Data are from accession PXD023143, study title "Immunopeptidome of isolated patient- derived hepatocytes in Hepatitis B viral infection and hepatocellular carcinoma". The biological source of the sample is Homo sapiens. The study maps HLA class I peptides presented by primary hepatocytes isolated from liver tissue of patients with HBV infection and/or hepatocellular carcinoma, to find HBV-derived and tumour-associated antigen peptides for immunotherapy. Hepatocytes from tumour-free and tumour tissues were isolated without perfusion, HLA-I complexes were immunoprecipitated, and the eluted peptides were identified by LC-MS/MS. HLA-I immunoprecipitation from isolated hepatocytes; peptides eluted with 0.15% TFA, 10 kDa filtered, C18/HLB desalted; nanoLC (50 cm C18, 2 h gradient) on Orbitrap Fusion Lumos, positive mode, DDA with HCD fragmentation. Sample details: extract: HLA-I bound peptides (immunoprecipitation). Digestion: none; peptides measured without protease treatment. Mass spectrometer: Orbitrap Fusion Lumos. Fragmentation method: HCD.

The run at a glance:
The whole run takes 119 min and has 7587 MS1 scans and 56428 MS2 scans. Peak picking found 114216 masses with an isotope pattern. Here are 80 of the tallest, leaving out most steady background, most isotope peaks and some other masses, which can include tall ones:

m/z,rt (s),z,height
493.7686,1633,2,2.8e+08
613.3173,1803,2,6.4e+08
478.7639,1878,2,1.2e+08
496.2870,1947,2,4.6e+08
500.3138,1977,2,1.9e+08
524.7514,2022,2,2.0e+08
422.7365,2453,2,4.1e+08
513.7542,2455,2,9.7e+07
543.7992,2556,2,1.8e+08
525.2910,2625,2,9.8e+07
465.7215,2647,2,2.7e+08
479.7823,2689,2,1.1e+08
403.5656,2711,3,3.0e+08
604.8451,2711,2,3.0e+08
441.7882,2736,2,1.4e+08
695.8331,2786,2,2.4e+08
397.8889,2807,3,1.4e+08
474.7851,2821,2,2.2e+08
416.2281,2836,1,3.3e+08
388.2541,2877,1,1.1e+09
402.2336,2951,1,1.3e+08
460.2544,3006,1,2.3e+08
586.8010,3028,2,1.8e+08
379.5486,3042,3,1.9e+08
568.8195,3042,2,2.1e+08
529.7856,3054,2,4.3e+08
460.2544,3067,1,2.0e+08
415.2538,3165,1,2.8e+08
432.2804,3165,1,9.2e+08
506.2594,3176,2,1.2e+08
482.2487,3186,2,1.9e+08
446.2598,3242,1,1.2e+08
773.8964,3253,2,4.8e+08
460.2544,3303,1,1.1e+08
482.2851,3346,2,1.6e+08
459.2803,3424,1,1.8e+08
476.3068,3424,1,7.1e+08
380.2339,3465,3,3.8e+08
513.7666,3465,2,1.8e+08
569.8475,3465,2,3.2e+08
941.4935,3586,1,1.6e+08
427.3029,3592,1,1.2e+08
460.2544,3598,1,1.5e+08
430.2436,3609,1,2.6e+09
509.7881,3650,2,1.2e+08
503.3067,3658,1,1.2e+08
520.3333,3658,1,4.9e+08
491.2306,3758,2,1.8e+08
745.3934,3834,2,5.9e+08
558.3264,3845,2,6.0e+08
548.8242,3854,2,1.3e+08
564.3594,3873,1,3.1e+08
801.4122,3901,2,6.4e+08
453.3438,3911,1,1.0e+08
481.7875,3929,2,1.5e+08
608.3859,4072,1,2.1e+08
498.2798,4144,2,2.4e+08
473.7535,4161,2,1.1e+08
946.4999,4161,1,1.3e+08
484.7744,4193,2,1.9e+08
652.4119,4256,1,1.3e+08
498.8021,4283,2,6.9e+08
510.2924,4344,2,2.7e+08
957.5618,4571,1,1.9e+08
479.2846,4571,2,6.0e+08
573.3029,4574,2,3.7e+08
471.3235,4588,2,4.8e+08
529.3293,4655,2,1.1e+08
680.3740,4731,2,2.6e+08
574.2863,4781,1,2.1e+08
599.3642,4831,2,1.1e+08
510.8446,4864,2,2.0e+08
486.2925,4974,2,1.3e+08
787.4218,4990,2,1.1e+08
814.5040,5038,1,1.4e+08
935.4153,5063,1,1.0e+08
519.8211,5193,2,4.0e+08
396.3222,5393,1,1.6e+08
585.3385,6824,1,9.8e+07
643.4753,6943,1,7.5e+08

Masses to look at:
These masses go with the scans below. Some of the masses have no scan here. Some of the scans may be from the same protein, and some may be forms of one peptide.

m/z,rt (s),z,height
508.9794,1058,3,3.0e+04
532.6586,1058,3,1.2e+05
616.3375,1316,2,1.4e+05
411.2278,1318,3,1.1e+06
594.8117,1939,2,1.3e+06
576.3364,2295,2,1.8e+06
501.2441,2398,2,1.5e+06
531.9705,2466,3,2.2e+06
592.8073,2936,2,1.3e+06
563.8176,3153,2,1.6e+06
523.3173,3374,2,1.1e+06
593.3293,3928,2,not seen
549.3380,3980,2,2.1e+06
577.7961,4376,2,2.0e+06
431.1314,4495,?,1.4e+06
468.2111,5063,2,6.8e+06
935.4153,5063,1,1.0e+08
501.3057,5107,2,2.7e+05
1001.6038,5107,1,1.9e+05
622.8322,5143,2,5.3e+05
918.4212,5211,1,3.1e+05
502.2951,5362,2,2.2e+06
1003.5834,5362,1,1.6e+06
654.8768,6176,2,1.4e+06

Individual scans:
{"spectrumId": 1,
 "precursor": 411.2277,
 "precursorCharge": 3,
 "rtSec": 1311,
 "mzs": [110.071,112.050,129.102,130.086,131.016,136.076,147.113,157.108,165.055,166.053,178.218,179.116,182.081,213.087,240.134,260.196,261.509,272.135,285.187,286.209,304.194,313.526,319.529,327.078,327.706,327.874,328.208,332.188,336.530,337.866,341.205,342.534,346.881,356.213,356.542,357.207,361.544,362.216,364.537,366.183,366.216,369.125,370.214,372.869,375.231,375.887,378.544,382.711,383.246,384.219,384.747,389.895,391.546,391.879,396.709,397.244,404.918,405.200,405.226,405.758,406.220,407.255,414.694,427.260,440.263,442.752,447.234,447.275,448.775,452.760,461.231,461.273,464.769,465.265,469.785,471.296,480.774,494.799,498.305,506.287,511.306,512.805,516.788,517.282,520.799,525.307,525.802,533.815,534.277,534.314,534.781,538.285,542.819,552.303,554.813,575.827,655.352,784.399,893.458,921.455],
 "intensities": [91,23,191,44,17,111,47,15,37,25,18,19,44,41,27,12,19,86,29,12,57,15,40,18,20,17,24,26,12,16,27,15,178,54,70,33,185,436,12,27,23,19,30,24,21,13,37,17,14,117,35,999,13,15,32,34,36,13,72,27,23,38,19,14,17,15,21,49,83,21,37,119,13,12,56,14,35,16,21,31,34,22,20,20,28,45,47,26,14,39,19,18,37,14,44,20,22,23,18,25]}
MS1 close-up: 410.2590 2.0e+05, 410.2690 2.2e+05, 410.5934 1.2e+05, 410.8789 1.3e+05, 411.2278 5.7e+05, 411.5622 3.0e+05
Assignment: RDILRRQQM[Oxidation]
Chance of being right: 90%
Protein: Histone acetyltransferase p300 (EP300, Q09472)
Peak labels:
166.053 → y1
272.135 → b2
327.706 → b5^2+
389.895 → parent-64^3+
397.244 → b6-17^2+
405.226 → parent-18^3+
405.758 → b6^2+
448.775 → y7-64^2+
461.273 → b7-17^2+
469.785 → b7^2+
480.774 → y7^2+
498.305 → b4
506.287 → y8-64^2+
525.307 → b8-17^2+
533.815 → b8^2+
538.285 → y8^2+

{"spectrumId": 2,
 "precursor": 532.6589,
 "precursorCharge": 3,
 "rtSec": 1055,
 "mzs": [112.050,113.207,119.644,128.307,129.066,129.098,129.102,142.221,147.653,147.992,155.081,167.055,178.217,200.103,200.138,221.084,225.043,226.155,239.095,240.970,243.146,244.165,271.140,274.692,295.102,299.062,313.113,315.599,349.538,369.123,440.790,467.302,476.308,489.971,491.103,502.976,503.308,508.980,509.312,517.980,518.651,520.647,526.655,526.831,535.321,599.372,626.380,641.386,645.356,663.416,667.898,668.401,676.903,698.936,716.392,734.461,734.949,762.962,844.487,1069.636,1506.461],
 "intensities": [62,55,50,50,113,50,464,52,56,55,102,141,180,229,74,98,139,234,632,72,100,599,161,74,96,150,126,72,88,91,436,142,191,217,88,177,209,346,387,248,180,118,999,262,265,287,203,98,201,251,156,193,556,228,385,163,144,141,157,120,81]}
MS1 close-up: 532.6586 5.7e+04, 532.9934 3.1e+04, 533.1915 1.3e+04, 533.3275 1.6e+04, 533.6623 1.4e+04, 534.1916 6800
Assignment: AGAAKKPKKATGAATPK
Chance of being right: 99%
Protein: Histone H1.4 (H1-4, P10412)
Peak labels:
129.066 → b2
129.102 → y1-18
200.103 → b3
200.138 → internal AK
226.155 → y2-18
243.146 → a4
244.165 → y2
271.140 → b4
440.790 → b9^2+
467.302 → b10-18^2+
476.308 → b10^2+
489.971 → y15^3+
508.980 → y16^3+
509.312 → y16^3+ isotope
526.655 → parent-18^3+
526.831 → b11^2+
535.321 → y11^2+
599.372 → y12^2+
626.380 → b14^2+
645.356 → y7
663.416 → y13^2+
667.898 → b15-18^2+
668.401 → b15-18^2+ isotope
676.903 → b15^2+
698.936 → y14^2+
716.392 → y8
762.962 → y16^2+
844.487 → y9
1069.636 → y11

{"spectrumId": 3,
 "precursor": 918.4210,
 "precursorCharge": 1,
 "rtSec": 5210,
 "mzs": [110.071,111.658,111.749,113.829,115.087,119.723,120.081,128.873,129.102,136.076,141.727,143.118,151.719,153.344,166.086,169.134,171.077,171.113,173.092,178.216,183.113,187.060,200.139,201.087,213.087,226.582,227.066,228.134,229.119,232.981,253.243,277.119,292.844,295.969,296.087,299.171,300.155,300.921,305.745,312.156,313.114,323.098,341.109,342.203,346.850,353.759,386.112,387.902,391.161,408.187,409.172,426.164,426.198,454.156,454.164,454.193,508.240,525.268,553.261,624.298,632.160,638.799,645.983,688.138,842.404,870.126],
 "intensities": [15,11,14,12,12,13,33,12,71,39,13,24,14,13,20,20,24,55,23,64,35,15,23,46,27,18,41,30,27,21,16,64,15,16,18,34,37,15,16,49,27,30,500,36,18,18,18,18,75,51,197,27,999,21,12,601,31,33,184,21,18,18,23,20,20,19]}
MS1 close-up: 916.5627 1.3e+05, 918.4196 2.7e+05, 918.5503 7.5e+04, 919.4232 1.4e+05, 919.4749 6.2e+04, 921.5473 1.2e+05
Assignment: [Gln->pyro-Glu]-QDNIVAEF
Chance of being right: 99%
Protein: Retinol-binding protein 4 (RBP4, P02753)
Peak labels:
120.081 → immonium F
166.086 → y1
227.066 → b2
277.119 → y2-18
300.155 → internal VAE
313.114 → a3
341.109 → b3
426.198 → a4
454.193 → b4
525.268 → a5
553.261 → b5
624.298 → b6

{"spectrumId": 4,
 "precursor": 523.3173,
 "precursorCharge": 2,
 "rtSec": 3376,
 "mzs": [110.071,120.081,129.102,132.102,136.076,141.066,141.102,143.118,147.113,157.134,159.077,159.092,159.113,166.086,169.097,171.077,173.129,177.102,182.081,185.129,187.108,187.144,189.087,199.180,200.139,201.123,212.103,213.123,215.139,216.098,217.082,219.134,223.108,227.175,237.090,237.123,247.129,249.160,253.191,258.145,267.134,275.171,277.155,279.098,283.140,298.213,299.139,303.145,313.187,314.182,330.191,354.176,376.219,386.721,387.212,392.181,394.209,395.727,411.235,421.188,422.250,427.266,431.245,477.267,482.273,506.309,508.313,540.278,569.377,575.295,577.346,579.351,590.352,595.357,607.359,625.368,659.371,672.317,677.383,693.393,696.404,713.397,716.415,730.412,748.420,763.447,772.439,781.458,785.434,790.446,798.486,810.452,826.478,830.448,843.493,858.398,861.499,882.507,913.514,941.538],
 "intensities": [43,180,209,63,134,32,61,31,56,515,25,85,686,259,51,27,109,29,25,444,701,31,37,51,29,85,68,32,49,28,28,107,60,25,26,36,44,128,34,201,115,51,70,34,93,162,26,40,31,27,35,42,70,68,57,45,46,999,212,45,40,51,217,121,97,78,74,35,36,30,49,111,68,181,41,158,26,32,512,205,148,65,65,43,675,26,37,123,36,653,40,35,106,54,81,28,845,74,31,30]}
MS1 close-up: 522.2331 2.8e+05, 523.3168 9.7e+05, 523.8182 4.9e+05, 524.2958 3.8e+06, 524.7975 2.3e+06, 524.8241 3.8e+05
Assignment: ALLASLTTQK
Chance of being right: 99%
Protein: Attractin (ATRN, O75882)
Peak labels:
129.102 → y1-18
147.113 → y1
157.134 → a2
185.129 → b2
258.145 → y2-17
275.171 → y2
298.213 → b3
330.191 → y6-18^2+
376.219 → y3
422.250 → y8-18^2+
477.267 → y4
590.352 → y5
659.371 → y6-18
677.383 → y6
730.412 → y7-18
748.420 → y7
843.493 → y8-18
861.499 → y8
Likely co-fragmented peptide: SVAPNAKITF (2+), giving y1 166.086, b2 187.108, y2 267.134, y4 508.313, b6 540.278, y5 579.351, y6 693.393, b8 781.458, y7 790.446, b9 882.507

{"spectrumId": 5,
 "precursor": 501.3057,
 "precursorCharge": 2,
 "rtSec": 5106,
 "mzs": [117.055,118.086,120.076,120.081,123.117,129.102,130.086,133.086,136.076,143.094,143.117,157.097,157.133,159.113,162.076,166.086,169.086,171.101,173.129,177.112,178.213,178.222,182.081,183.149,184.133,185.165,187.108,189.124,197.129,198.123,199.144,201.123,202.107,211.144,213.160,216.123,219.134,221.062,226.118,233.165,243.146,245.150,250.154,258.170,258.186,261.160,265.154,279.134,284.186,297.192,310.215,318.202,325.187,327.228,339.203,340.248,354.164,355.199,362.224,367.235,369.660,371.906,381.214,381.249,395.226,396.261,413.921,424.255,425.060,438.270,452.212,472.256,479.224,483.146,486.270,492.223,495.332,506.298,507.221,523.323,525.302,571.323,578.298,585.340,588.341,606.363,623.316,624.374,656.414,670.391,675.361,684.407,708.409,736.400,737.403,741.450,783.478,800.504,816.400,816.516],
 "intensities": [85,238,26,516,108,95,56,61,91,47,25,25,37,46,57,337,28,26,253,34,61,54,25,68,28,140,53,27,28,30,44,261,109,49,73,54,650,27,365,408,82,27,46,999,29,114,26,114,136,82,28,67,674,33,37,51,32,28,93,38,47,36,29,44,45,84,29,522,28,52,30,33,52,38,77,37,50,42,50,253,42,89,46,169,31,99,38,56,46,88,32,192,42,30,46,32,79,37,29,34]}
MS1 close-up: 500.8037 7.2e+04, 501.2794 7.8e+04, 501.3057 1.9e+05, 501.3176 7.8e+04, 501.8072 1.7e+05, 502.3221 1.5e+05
Assignment: FLPQVVVTV
Chance of being right: 99%
Protein: Autophagy-related protein 2 homolog A (ATG2A, Q2TAZ0)
Peak labels:
118.086 → y1
120.081 → immonium F
201.123 → y2-18
219.134 → y2
233.165 → a2
243.146 → b2-18
261.160 → b2
318.202 → y3
325.187 → internal PQV
339.203 → internal LPQ
424.255 → internal PQVV
438.270 → internal LPQV
486.270 → b4
523.323 → internal PQVVV
585.340 → b5
624.374 → internal PQVVVT
656.414 → a6
684.407 → b6
741.450 → y7
783.478 → b7

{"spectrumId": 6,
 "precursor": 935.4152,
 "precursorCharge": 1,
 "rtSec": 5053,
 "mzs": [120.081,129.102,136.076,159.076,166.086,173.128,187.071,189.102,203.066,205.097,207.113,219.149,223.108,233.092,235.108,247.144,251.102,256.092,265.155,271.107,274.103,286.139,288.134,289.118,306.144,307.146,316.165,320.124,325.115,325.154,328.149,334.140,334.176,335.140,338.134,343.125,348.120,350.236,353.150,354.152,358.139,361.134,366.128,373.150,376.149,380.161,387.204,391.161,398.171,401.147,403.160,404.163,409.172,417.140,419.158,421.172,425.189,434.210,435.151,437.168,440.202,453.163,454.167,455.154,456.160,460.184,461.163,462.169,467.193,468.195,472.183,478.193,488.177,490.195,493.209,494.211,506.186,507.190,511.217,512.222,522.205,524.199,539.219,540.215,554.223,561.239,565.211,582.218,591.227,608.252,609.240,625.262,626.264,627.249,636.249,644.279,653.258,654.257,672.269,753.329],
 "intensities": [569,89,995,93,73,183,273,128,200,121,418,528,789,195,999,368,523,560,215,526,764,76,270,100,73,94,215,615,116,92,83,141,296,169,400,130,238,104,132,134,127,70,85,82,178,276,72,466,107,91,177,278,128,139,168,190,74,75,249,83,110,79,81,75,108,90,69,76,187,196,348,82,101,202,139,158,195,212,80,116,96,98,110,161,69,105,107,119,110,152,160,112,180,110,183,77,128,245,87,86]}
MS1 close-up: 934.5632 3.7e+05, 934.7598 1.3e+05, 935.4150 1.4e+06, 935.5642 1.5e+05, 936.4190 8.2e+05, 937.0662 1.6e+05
Assignment: ADSYSFVF
Chance of being right: 90%
Protein: Retinol-binding protein 4 (RBP4, P02753)
Peak labels:
120.081 → immonium F
136.076 → immonium Y
159.076 → a2
166.086 → y1
187.071 → b2
247.144 → y2-18
265.155 → y2
274.103 → b3
409.172 → a4
419.158 → b4-18
437.168 → b4
506.186 → b5-18
524.199 → b5
653.258 → b6-18

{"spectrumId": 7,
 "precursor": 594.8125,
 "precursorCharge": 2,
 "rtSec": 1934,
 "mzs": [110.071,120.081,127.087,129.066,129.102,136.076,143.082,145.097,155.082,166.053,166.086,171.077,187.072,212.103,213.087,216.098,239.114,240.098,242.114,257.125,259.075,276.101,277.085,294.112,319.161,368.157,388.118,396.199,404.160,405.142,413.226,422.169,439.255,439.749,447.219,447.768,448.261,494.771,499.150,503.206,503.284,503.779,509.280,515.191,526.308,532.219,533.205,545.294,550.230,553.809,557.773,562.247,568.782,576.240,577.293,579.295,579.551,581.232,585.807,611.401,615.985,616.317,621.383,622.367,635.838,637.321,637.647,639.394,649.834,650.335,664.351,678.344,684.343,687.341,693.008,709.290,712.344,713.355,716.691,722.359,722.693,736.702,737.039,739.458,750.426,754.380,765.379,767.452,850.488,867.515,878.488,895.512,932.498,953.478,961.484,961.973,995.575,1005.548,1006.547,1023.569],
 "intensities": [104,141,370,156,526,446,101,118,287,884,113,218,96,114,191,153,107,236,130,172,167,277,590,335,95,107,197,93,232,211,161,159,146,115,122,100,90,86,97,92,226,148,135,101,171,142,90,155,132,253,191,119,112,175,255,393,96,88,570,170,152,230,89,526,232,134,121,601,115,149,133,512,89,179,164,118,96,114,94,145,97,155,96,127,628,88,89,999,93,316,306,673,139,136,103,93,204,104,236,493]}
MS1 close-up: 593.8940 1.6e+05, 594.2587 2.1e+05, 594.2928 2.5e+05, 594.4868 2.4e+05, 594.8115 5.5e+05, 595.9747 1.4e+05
Assignment: QQRLLQQQM[Oxidation]
Chance of being right: 99%
Protein: Histone acetyltransferase p300 (EP300, Q09472)
Peak labels:
166.053 → y1
239.114 → b2-18
240.098 → b2-17
257.125 → b2
276.101 → y2-18
277.085 → y2-17
294.112 → y2
396.199 → b3-17
404.160 → y3-18
405.142 → y3-17
413.226 → b3
422.169 → y3
439.255 → b7-18^2+
439.749 → b7-17^2+
448.261 → b7^2+
503.284 → b8-18^2+
503.779 → b8-17^2+
509.280 → b4-17
526.308 → b4
532.219 → y4-18
533.205 → y4-17
550.230 → y4
585.807 → parent-18^2+
611.401 → a5
621.383 → b5-18
622.367 → b5-17
639.394 → b5
739.458 → a6
750.426 → b6-17
767.452 → b6
867.515 → a7
878.488 → b7-17
895.512 → b7
932.498 → y7
995.575 → a8
1006.547 → b8-17
1023.569 → b8

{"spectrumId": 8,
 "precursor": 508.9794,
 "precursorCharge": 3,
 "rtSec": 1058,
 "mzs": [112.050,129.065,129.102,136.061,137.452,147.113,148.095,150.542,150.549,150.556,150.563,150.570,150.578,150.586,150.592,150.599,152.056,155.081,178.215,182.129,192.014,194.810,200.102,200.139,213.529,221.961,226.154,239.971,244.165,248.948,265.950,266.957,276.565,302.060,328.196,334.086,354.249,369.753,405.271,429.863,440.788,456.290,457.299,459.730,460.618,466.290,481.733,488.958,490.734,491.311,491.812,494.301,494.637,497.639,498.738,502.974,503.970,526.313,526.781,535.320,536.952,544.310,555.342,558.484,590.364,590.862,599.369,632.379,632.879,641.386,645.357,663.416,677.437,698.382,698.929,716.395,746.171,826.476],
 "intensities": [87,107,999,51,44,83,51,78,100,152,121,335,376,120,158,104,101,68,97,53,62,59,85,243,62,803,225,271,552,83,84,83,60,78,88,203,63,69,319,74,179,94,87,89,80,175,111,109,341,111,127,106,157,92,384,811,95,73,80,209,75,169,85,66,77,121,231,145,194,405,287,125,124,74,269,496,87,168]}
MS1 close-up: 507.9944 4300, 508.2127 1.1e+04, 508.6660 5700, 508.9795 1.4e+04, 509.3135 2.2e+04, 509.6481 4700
Against scan 2, the neutral mass is about 71.04 Da lighter. Shared peaks include scan 2's y2, y7, y8, y11^2+, y12^2+, y13^2+ and y14^2+. Shifted by that mass, divided by the ion's charge: that scan's b3 to 129.065 (b2 here), b4 to 200.102 (b3 here), b9^2+ to 405.271 (b8^2+ here), b10^2+ to 440.788 (b9^2+ here), b11^2+ to 491.311 (b10^2+ here).
Assignment: GAAKKPKKATGAATPK
Chance of being right: 99%
Protein: Histone H1.4 (H1-4, P10412)
Peak labels:
129.065 → b2
129.102 → y1-18
147.113 → y1
200.102 → b3
200.139 → internal AK
226.154 → y2-18
244.165 → y2
328.196 → b4
354.249 → internal KKP
405.271 → b8^2+
440.788 → b9^2+
456.290 → b5
466.290 → y14^3+
491.311 → b10^2+
491.812 → b10^2+ isotope
502.974 → parent-18^3+
526.313 → y11-18^2+
535.320 → y11^2+
544.310 → y6
555.342 → b12^2+
590.364 → y12-18^2+
590.862 → b13^2+
599.369 → y12^2+
632.379 → b14-18^2+
632.879 → b14-17^2+
641.386 → b14^2+
645.357 → y7
663.416 → y13^2+
698.382 → y8-18
698.929 → y14^2+
716.395 → y8
826.476 → y9-18

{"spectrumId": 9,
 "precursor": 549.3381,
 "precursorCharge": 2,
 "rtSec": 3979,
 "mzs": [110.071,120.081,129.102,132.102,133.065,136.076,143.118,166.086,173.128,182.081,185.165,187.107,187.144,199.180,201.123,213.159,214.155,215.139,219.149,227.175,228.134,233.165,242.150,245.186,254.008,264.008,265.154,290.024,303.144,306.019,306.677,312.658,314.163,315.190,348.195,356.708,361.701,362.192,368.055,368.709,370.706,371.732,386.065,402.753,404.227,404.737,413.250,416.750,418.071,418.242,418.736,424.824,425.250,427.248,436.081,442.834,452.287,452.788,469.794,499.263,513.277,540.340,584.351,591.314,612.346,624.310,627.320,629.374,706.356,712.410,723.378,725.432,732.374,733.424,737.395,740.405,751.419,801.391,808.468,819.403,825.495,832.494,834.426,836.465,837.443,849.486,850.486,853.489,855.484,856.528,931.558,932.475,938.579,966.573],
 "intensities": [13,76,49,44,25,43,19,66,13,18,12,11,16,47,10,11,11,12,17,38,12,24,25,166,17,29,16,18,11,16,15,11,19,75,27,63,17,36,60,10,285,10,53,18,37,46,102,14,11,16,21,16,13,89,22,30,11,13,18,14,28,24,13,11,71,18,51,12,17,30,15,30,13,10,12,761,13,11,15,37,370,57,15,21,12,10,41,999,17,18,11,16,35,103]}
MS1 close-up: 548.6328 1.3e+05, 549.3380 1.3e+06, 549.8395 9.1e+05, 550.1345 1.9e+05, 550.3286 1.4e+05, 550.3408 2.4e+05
Assignment: LQRDVQIIL
Chance of being right: 99%
Protein: Staphylococcal nuclease domain-containing protein 1 (SND1, Q7KZF4)
Peak labels:
132.102 → y1
214.155 → a2
227.175 → y2-18
228.134 → internal VQ
242.150 → b2
245.186 → y2
306.677 → b5^2+
361.701 → b6-18^2+
362.192 → b6-17^2+
370.706 → b6^2+
418.242 → b7-18^2+
418.736 → b7-17^2+
427.248 → b7^2+
499.263 → internal QRDV
513.277 → b4
584.351 → a5
612.346 → b5
712.410 → a6
723.378 → b6-17
740.405 → b6
825.495 → a7
836.465 → b7-17
853.489 → b7
856.528 → y7
938.579 → a8
966.573 → b8

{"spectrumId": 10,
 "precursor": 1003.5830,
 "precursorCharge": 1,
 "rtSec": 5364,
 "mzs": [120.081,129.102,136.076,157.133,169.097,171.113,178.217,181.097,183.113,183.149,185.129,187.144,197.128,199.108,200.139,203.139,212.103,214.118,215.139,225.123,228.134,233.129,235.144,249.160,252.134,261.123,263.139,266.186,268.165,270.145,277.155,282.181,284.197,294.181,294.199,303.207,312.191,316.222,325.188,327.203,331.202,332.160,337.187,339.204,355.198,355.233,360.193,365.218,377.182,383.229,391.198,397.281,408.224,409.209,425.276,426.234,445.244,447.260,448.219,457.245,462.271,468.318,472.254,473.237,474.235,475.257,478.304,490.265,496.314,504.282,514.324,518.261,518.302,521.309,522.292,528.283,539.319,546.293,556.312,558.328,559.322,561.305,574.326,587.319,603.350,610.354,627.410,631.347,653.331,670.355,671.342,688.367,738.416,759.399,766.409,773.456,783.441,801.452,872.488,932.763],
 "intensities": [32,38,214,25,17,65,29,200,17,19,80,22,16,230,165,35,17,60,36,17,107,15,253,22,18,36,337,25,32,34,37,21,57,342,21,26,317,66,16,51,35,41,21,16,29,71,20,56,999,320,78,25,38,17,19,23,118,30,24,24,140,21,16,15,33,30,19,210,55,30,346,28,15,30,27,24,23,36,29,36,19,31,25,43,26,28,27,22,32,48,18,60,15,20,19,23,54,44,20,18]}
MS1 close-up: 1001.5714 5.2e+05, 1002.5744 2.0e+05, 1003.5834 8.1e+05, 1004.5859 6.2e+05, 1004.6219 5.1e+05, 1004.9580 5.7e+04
Assignment: YVNLPTIAL
Chance of being right: 99%
Protein: Small ribosomal subunit protein uS2B (RPSA2, A0A8I5KQE6) (or a close relative)
Peak labels:
136.076 → immonium Y
171.113 → internal PT-28
181.097 → internal PT-18
185.129 → y2-18
187.144 → internal TI-28
197.128 → internal TI-18
199.108 → internal PT
200.139 → internal NL-28
203.139 → y2
214.118 → internal VN
215.139 → internal TI
228.134 → internal NL
235.144 → a2
263.139 → b2
294.181 → internal LPT-18
312.191 → internal LPT
316.222 → y3
325.188 → internal NLP
327.203 → internal VNL
377.182 → b3
383.229 → internal PTIA
425.276 → internal LPTI
426.234 → internal NLPT
462.271 → a4
472.254 → b4-18
473.237 → b4-17
490.265 → b4
496.314 → y5-18
514.324 → y5
559.322 → a5
587.319 → b5
627.410 → y6
670.355 → b6-18
671.342 → b6-17
688.367 → b6
773.456 → a7
783.441 → b7-18
801.452 → b7
872.488 → b8

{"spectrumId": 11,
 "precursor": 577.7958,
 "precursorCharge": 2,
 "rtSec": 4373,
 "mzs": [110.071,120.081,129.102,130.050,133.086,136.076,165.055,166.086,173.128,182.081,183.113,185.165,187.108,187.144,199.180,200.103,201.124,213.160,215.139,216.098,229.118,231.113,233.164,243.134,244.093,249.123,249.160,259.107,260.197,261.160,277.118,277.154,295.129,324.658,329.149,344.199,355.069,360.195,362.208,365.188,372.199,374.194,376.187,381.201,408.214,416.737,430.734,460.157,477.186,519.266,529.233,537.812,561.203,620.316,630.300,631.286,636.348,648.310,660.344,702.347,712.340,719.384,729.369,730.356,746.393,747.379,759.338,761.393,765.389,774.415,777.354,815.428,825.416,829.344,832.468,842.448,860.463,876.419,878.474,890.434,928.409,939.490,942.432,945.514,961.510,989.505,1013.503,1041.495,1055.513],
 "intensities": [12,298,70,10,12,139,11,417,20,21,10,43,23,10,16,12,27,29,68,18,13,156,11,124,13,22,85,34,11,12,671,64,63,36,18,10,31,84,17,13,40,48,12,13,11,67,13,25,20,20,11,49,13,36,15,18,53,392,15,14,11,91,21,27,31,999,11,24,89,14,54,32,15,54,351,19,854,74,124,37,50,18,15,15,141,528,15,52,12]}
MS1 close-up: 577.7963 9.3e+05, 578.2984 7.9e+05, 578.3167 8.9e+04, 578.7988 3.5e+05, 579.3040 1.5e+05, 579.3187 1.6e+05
Assignment: SQRFEVIEF
Chance of being right: 99%
Protein: Receptor-type tyrosine-protein phosphatase F (PTPRF, P10586)
Peak labels:
120.081 → immonium F
166.086 → y1
185.165 → internal VI-28
201.124 → internal EV-28
213.160 → internal VI
215.139 → internal IE-28
216.098 → b2
229.118 → internal EV
243.134 → internal IE
277.118 → y2-18
295.129 → y2
324.658 → b5^2+
365.188 → b6-18^2+
372.199 → b3
374.194 → b6^2+
376.187 → internal FEV
408.214 → y3
430.734 → b7^2+
519.266 → b4
620.316 → a5
630.300 → b5-18
631.286 → b5-17
648.310 → b5
719.384 → a6
729.369 → b6-18
730.356 → b6-17
747.379 → b6
765.389 → y6-18
832.468 → a7
842.448 → b7-18
860.463 → b7
939.490 → y7
961.510 → a8
989.505 → b8

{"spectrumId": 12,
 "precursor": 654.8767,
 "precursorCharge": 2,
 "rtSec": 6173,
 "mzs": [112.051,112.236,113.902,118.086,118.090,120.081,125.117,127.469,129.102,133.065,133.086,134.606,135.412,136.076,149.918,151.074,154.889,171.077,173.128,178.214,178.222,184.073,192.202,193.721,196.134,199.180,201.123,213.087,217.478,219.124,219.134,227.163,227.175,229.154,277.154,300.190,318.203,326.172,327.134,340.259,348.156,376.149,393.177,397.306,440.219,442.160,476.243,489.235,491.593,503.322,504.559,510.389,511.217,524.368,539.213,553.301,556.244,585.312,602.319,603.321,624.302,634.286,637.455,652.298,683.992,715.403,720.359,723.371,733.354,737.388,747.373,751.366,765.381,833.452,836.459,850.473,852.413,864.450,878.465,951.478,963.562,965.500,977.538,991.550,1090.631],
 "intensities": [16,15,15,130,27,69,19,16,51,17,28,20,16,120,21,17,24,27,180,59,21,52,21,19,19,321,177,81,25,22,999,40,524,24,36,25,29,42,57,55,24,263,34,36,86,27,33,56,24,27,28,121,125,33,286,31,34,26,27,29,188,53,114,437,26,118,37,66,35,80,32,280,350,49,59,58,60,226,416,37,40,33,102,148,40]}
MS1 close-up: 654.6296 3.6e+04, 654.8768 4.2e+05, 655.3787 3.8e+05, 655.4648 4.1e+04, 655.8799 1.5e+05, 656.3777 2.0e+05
Assignment: LLLPDYYLVTV
Chance of being right: 99%
Protein: Staphylococcal nuclease domain-containing protein 1 (SND1, Q7KZF4)
Peak labels:
118.086 → y1
136.076 → immonium Y
199.180 → a2
201.123 → y2-18
219.134 → y2
227.175 → b2
300.190 → y3-18
318.203 → y3
326.172 → internal LPD
340.259 → b3
376.149 → internal PDY
440.219 → internal YYL
442.160 → internal DYY
489.235 → internal LPDY
539.213 → internal PDYY
652.298 → internal PDYYL
715.403 → b6
751.366 → internal PDYYLV
850.473 → a7
878.465 → b7
951.478 → y8-18
963.562 → a8
991.550 → b8

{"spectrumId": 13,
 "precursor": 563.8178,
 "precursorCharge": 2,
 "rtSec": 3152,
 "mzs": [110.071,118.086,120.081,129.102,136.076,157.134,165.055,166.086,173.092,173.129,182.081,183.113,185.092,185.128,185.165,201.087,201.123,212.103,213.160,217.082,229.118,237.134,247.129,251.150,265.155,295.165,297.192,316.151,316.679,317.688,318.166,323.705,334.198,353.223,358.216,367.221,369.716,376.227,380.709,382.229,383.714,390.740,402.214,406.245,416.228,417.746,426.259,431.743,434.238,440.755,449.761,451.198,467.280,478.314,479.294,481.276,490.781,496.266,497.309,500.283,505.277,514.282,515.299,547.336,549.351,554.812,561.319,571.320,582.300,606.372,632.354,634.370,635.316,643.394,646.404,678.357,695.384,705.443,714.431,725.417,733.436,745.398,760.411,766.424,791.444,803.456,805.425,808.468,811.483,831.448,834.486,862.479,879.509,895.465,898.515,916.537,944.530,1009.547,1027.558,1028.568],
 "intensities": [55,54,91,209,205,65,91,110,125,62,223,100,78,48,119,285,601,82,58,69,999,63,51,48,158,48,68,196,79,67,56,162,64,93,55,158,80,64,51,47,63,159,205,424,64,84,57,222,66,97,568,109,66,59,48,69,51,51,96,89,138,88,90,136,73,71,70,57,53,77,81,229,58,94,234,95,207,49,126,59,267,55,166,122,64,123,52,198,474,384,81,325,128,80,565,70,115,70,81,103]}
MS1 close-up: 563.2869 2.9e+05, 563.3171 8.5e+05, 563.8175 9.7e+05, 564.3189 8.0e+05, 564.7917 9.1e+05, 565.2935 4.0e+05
Assignment: VESPAKIHVF
Chance of being right: 99%
Protein: Staphylococcal nuclease domain-containing protein 1 (SND1, Q7KZF4)
Peak labels:
110.071 → immonium H
120.081 → immonium F
166.086 → y1
185.092 → internal SP
201.123 → a2
217.082 → internal ES
229.118 → b2
237.134 → internal HV
251.150 → internal IH
265.155 → y2
297.192 → internal PAK
316.151 → b3
402.214 → y3
406.245 → y7^2+
431.743 → b8^2+
440.755 → y8-18^2+
449.761 → y8^2+
478.314 → internal KIHV
481.276 → b9^2+
505.277 → y9-18^2+
514.282 → y9^2+
515.299 → y4
547.336 → internal PAKIH
554.812 → parent-18^2+
643.394 → y5
646.404 → internal PAKIHV
714.431 → y6
725.417 → b7
811.483 → y7
834.486 → a8
862.479 → b8
898.515 → y8
1009.547 → y9-18
1027.558 → y9
1028.568 → y9 isotope

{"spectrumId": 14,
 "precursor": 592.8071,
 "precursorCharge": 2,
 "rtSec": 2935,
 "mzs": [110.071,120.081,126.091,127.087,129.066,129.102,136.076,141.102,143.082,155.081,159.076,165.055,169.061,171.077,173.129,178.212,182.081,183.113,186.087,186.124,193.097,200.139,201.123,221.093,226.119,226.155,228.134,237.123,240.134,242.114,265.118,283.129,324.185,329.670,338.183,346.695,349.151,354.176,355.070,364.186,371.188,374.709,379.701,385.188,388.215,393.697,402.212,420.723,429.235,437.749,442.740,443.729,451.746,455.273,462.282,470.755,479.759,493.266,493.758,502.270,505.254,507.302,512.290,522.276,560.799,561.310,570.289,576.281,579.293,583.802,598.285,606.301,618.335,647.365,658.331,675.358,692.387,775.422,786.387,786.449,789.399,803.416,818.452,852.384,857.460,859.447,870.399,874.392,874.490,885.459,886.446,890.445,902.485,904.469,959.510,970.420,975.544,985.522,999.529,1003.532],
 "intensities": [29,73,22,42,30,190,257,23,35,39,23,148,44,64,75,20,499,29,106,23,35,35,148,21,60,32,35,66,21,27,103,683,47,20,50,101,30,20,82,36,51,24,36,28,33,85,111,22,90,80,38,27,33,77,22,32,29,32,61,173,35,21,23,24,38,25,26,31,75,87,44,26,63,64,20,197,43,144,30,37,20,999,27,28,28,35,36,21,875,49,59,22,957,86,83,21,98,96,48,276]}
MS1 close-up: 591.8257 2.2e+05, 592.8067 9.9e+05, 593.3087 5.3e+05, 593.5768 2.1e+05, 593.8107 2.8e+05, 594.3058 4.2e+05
Assignment: GQIRGYQVTY
Chance of being right: 99%
Protein: Receptor-type tyrosine-protein phosphatase F (PTPRF, P10586)
Peak labels:
136.076 → immonium Y
169.061 → b2-17
173.129 → internal VT-28
182.081 → y1
183.113 → internal VT-18
186.087 → b2
193.097 → internal GY-28
200.139 → internal QV-28
201.123 → internal VT
221.093 → internal GY
228.134 → internal QV
265.118 → y2-18
283.129 → y2
329.670 → b6-17^2+
338.183 → b6^2+
349.151 → internal GYQ
364.186 → y3-18
393.697 → b7-17^2+
402.212 → b7^2+
442.740 → b8-18^2+
443.729 → y7^2+
451.746 → b8^2+
455.273 → b4
493.266 → b9-18^2+
493.758 → b9-17^2+
502.270 → b9^2+
505.254 → internal RGYQ
512.290 → b5
583.802 → parent-18^2+
647.365 → a6
658.331 → b6-17
675.358 → b6
775.422 → a7
786.387 → b7-17
803.416 → b7
874.490 → a8
885.459 → b8-17
886.446 → y7
902.485 → b8
975.544 → a9
985.522 → b9-18
999.529 → y8
1003.532 → b9

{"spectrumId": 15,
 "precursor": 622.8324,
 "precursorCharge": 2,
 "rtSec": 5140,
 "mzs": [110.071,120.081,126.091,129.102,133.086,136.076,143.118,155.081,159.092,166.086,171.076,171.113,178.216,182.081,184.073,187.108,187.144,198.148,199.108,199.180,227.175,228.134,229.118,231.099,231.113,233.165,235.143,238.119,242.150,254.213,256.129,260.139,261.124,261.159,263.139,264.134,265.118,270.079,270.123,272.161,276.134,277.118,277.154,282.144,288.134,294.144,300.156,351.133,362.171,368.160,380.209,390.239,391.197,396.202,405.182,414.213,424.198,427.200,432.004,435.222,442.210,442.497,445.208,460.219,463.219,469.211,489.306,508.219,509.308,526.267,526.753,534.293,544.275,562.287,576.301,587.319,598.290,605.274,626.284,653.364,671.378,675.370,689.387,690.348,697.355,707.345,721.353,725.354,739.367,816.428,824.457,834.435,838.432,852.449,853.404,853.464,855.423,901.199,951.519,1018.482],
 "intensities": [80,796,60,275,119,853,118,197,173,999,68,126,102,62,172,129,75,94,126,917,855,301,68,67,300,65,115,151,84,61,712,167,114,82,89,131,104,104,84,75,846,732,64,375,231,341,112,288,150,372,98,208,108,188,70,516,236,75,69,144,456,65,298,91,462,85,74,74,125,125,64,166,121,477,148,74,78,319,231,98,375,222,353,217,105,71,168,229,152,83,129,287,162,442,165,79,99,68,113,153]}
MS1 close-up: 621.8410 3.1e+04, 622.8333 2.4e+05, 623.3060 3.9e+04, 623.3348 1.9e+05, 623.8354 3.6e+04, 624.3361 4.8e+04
Assignment: IIYPTTYVQF
Chance of being right: 99%
Protein: Myeloid-associated differentiation marker (MYADM, Q96S97)
Peak labels:
120.081 → immonium F
136.076 → immonium Y
166.086 → y1
199.180 → a2
227.175 → b2
276.134 → y2-18
277.118 → y2-17
282.144 → internal PTT-18
294.144 → y2
300.156 → internal PTT
362.171 → internal YPT
390.239 → b3
391.197 → internal YVQ
463.219 → internal YPTT
562.287 → internal PTTYV
671.378 → b6-18
689.387 → b6
690.348 → internal PTTYVQ
824.457 → a7
834.435 → b7-18
852.449 → b7
855.423 → y7
951.519 → b8
1018.482 → y8

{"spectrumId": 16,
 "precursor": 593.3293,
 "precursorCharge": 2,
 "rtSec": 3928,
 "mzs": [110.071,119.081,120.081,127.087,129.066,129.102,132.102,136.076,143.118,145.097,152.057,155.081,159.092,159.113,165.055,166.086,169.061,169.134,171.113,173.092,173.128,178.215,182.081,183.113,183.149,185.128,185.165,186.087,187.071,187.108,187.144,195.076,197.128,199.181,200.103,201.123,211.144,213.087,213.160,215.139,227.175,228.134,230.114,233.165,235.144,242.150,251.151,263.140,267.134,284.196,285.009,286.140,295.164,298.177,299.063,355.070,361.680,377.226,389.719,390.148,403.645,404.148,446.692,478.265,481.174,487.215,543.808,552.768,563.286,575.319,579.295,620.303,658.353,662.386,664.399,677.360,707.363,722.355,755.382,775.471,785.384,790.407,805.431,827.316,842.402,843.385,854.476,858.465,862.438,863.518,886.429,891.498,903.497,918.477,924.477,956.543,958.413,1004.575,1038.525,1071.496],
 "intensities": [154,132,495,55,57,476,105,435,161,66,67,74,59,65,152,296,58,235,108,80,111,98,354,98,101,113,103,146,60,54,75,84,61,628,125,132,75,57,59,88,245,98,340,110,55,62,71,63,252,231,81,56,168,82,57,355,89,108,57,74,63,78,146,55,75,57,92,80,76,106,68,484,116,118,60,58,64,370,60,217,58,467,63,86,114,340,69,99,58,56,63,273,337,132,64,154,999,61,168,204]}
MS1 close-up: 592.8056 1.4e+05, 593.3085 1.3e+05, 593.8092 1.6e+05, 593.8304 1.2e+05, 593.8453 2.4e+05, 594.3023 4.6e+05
Assignment: TQYSKVLALY
Chance of being right: 60%
Alternative assignments: something else, probability 40%
Protein: Transforming growth factor beta-1 proprotein (TGFB1, P01137), if the peptide is right
Peak labels:
136.076 → immonium Y
182.081 → y1
213.087 → b2-17
230.114 → b2
295.164 → y2
707.363 → b6
775.471 → y7-18
891.498 → b8
956.543 → y8
1004.575 → b9

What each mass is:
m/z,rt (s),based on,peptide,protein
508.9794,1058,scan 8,GAAKKPKKATGAATPK,H1-4
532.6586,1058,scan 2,AGAAKKPKKATGAATPK,H1-4
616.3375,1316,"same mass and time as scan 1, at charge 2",RDILRRQQM[Oxidation],EP300
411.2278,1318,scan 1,RDILRRQQM[Oxidation],EP300
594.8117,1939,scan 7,QQRLLQQQM[Oxidation],EP300
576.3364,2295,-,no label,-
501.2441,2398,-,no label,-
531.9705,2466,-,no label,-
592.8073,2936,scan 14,GQIRGYQVTY,PTPRF
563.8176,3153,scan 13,VESPAKIHVF,SND1
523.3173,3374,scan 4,ALLASLTTQK,ATRN
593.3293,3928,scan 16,TQYSKVLALY (uncertain),"TGFB1, if the peptide is right"
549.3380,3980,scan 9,LQRDVQIIL,SND1
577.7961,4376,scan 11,SQRFEVIEF,PTPRF
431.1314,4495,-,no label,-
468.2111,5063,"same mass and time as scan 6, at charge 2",ADSYSFVF,RBP4
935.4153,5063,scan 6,ADSYSFVF,RBP4
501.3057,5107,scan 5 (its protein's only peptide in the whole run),FLPQVVVTV,ATG2A (rests on one peptide)
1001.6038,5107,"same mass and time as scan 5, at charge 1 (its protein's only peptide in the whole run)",FLPQVVVTV,ATG2A (rests on one peptide)
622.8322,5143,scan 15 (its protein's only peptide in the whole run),IIYPTTYVQF,MYADM (rests on one peptide)
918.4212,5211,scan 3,[Gln->pyro-Glu]-QDNIVAEF,RBP4
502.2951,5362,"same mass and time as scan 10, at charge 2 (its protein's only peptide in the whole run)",YVNLPTIAL,RPSA2 (or a close relative) (rests on one peptide)
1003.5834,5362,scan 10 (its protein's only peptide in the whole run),YVNLPTIAL,RPSA2 (or a close relative) (rests on one peptide)
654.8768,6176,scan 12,LLLPDYYLVTV,SND1

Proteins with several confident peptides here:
- Scans 1 and 7: 2 peptides of Histone acetyltransferase p300 (EP300, Q09472). These scans cover residues 2180-2188 and 2261-2269 of its 2414 residues.
- Scans 2 and 8: 2 peptides of Histone H1.4 (H1-4, P10412). These scans cover residues 132-148 of its 219 residues.
- Scans 3 and 6: 2 peptides of Retinol-binding protein 4 (RBP4, P02753). These scans cover residues 56-63 and 148-155 of its 201 residues.
- Scans 9, 12 and 13: 3 peptides of Staphylococcal nuclease domain-containing protein 1 (SND1, Q7KZF4). These scans cover residues 211-221, 257-265 and 753-762 of its 910 residues.
- Scans 11 and 14: 2 peptides of Receptor-type tyrosine-protein phosphatase F (PTPRF, P10586). These scans cover residues 75-83 and 739-748 of its 1907 residues.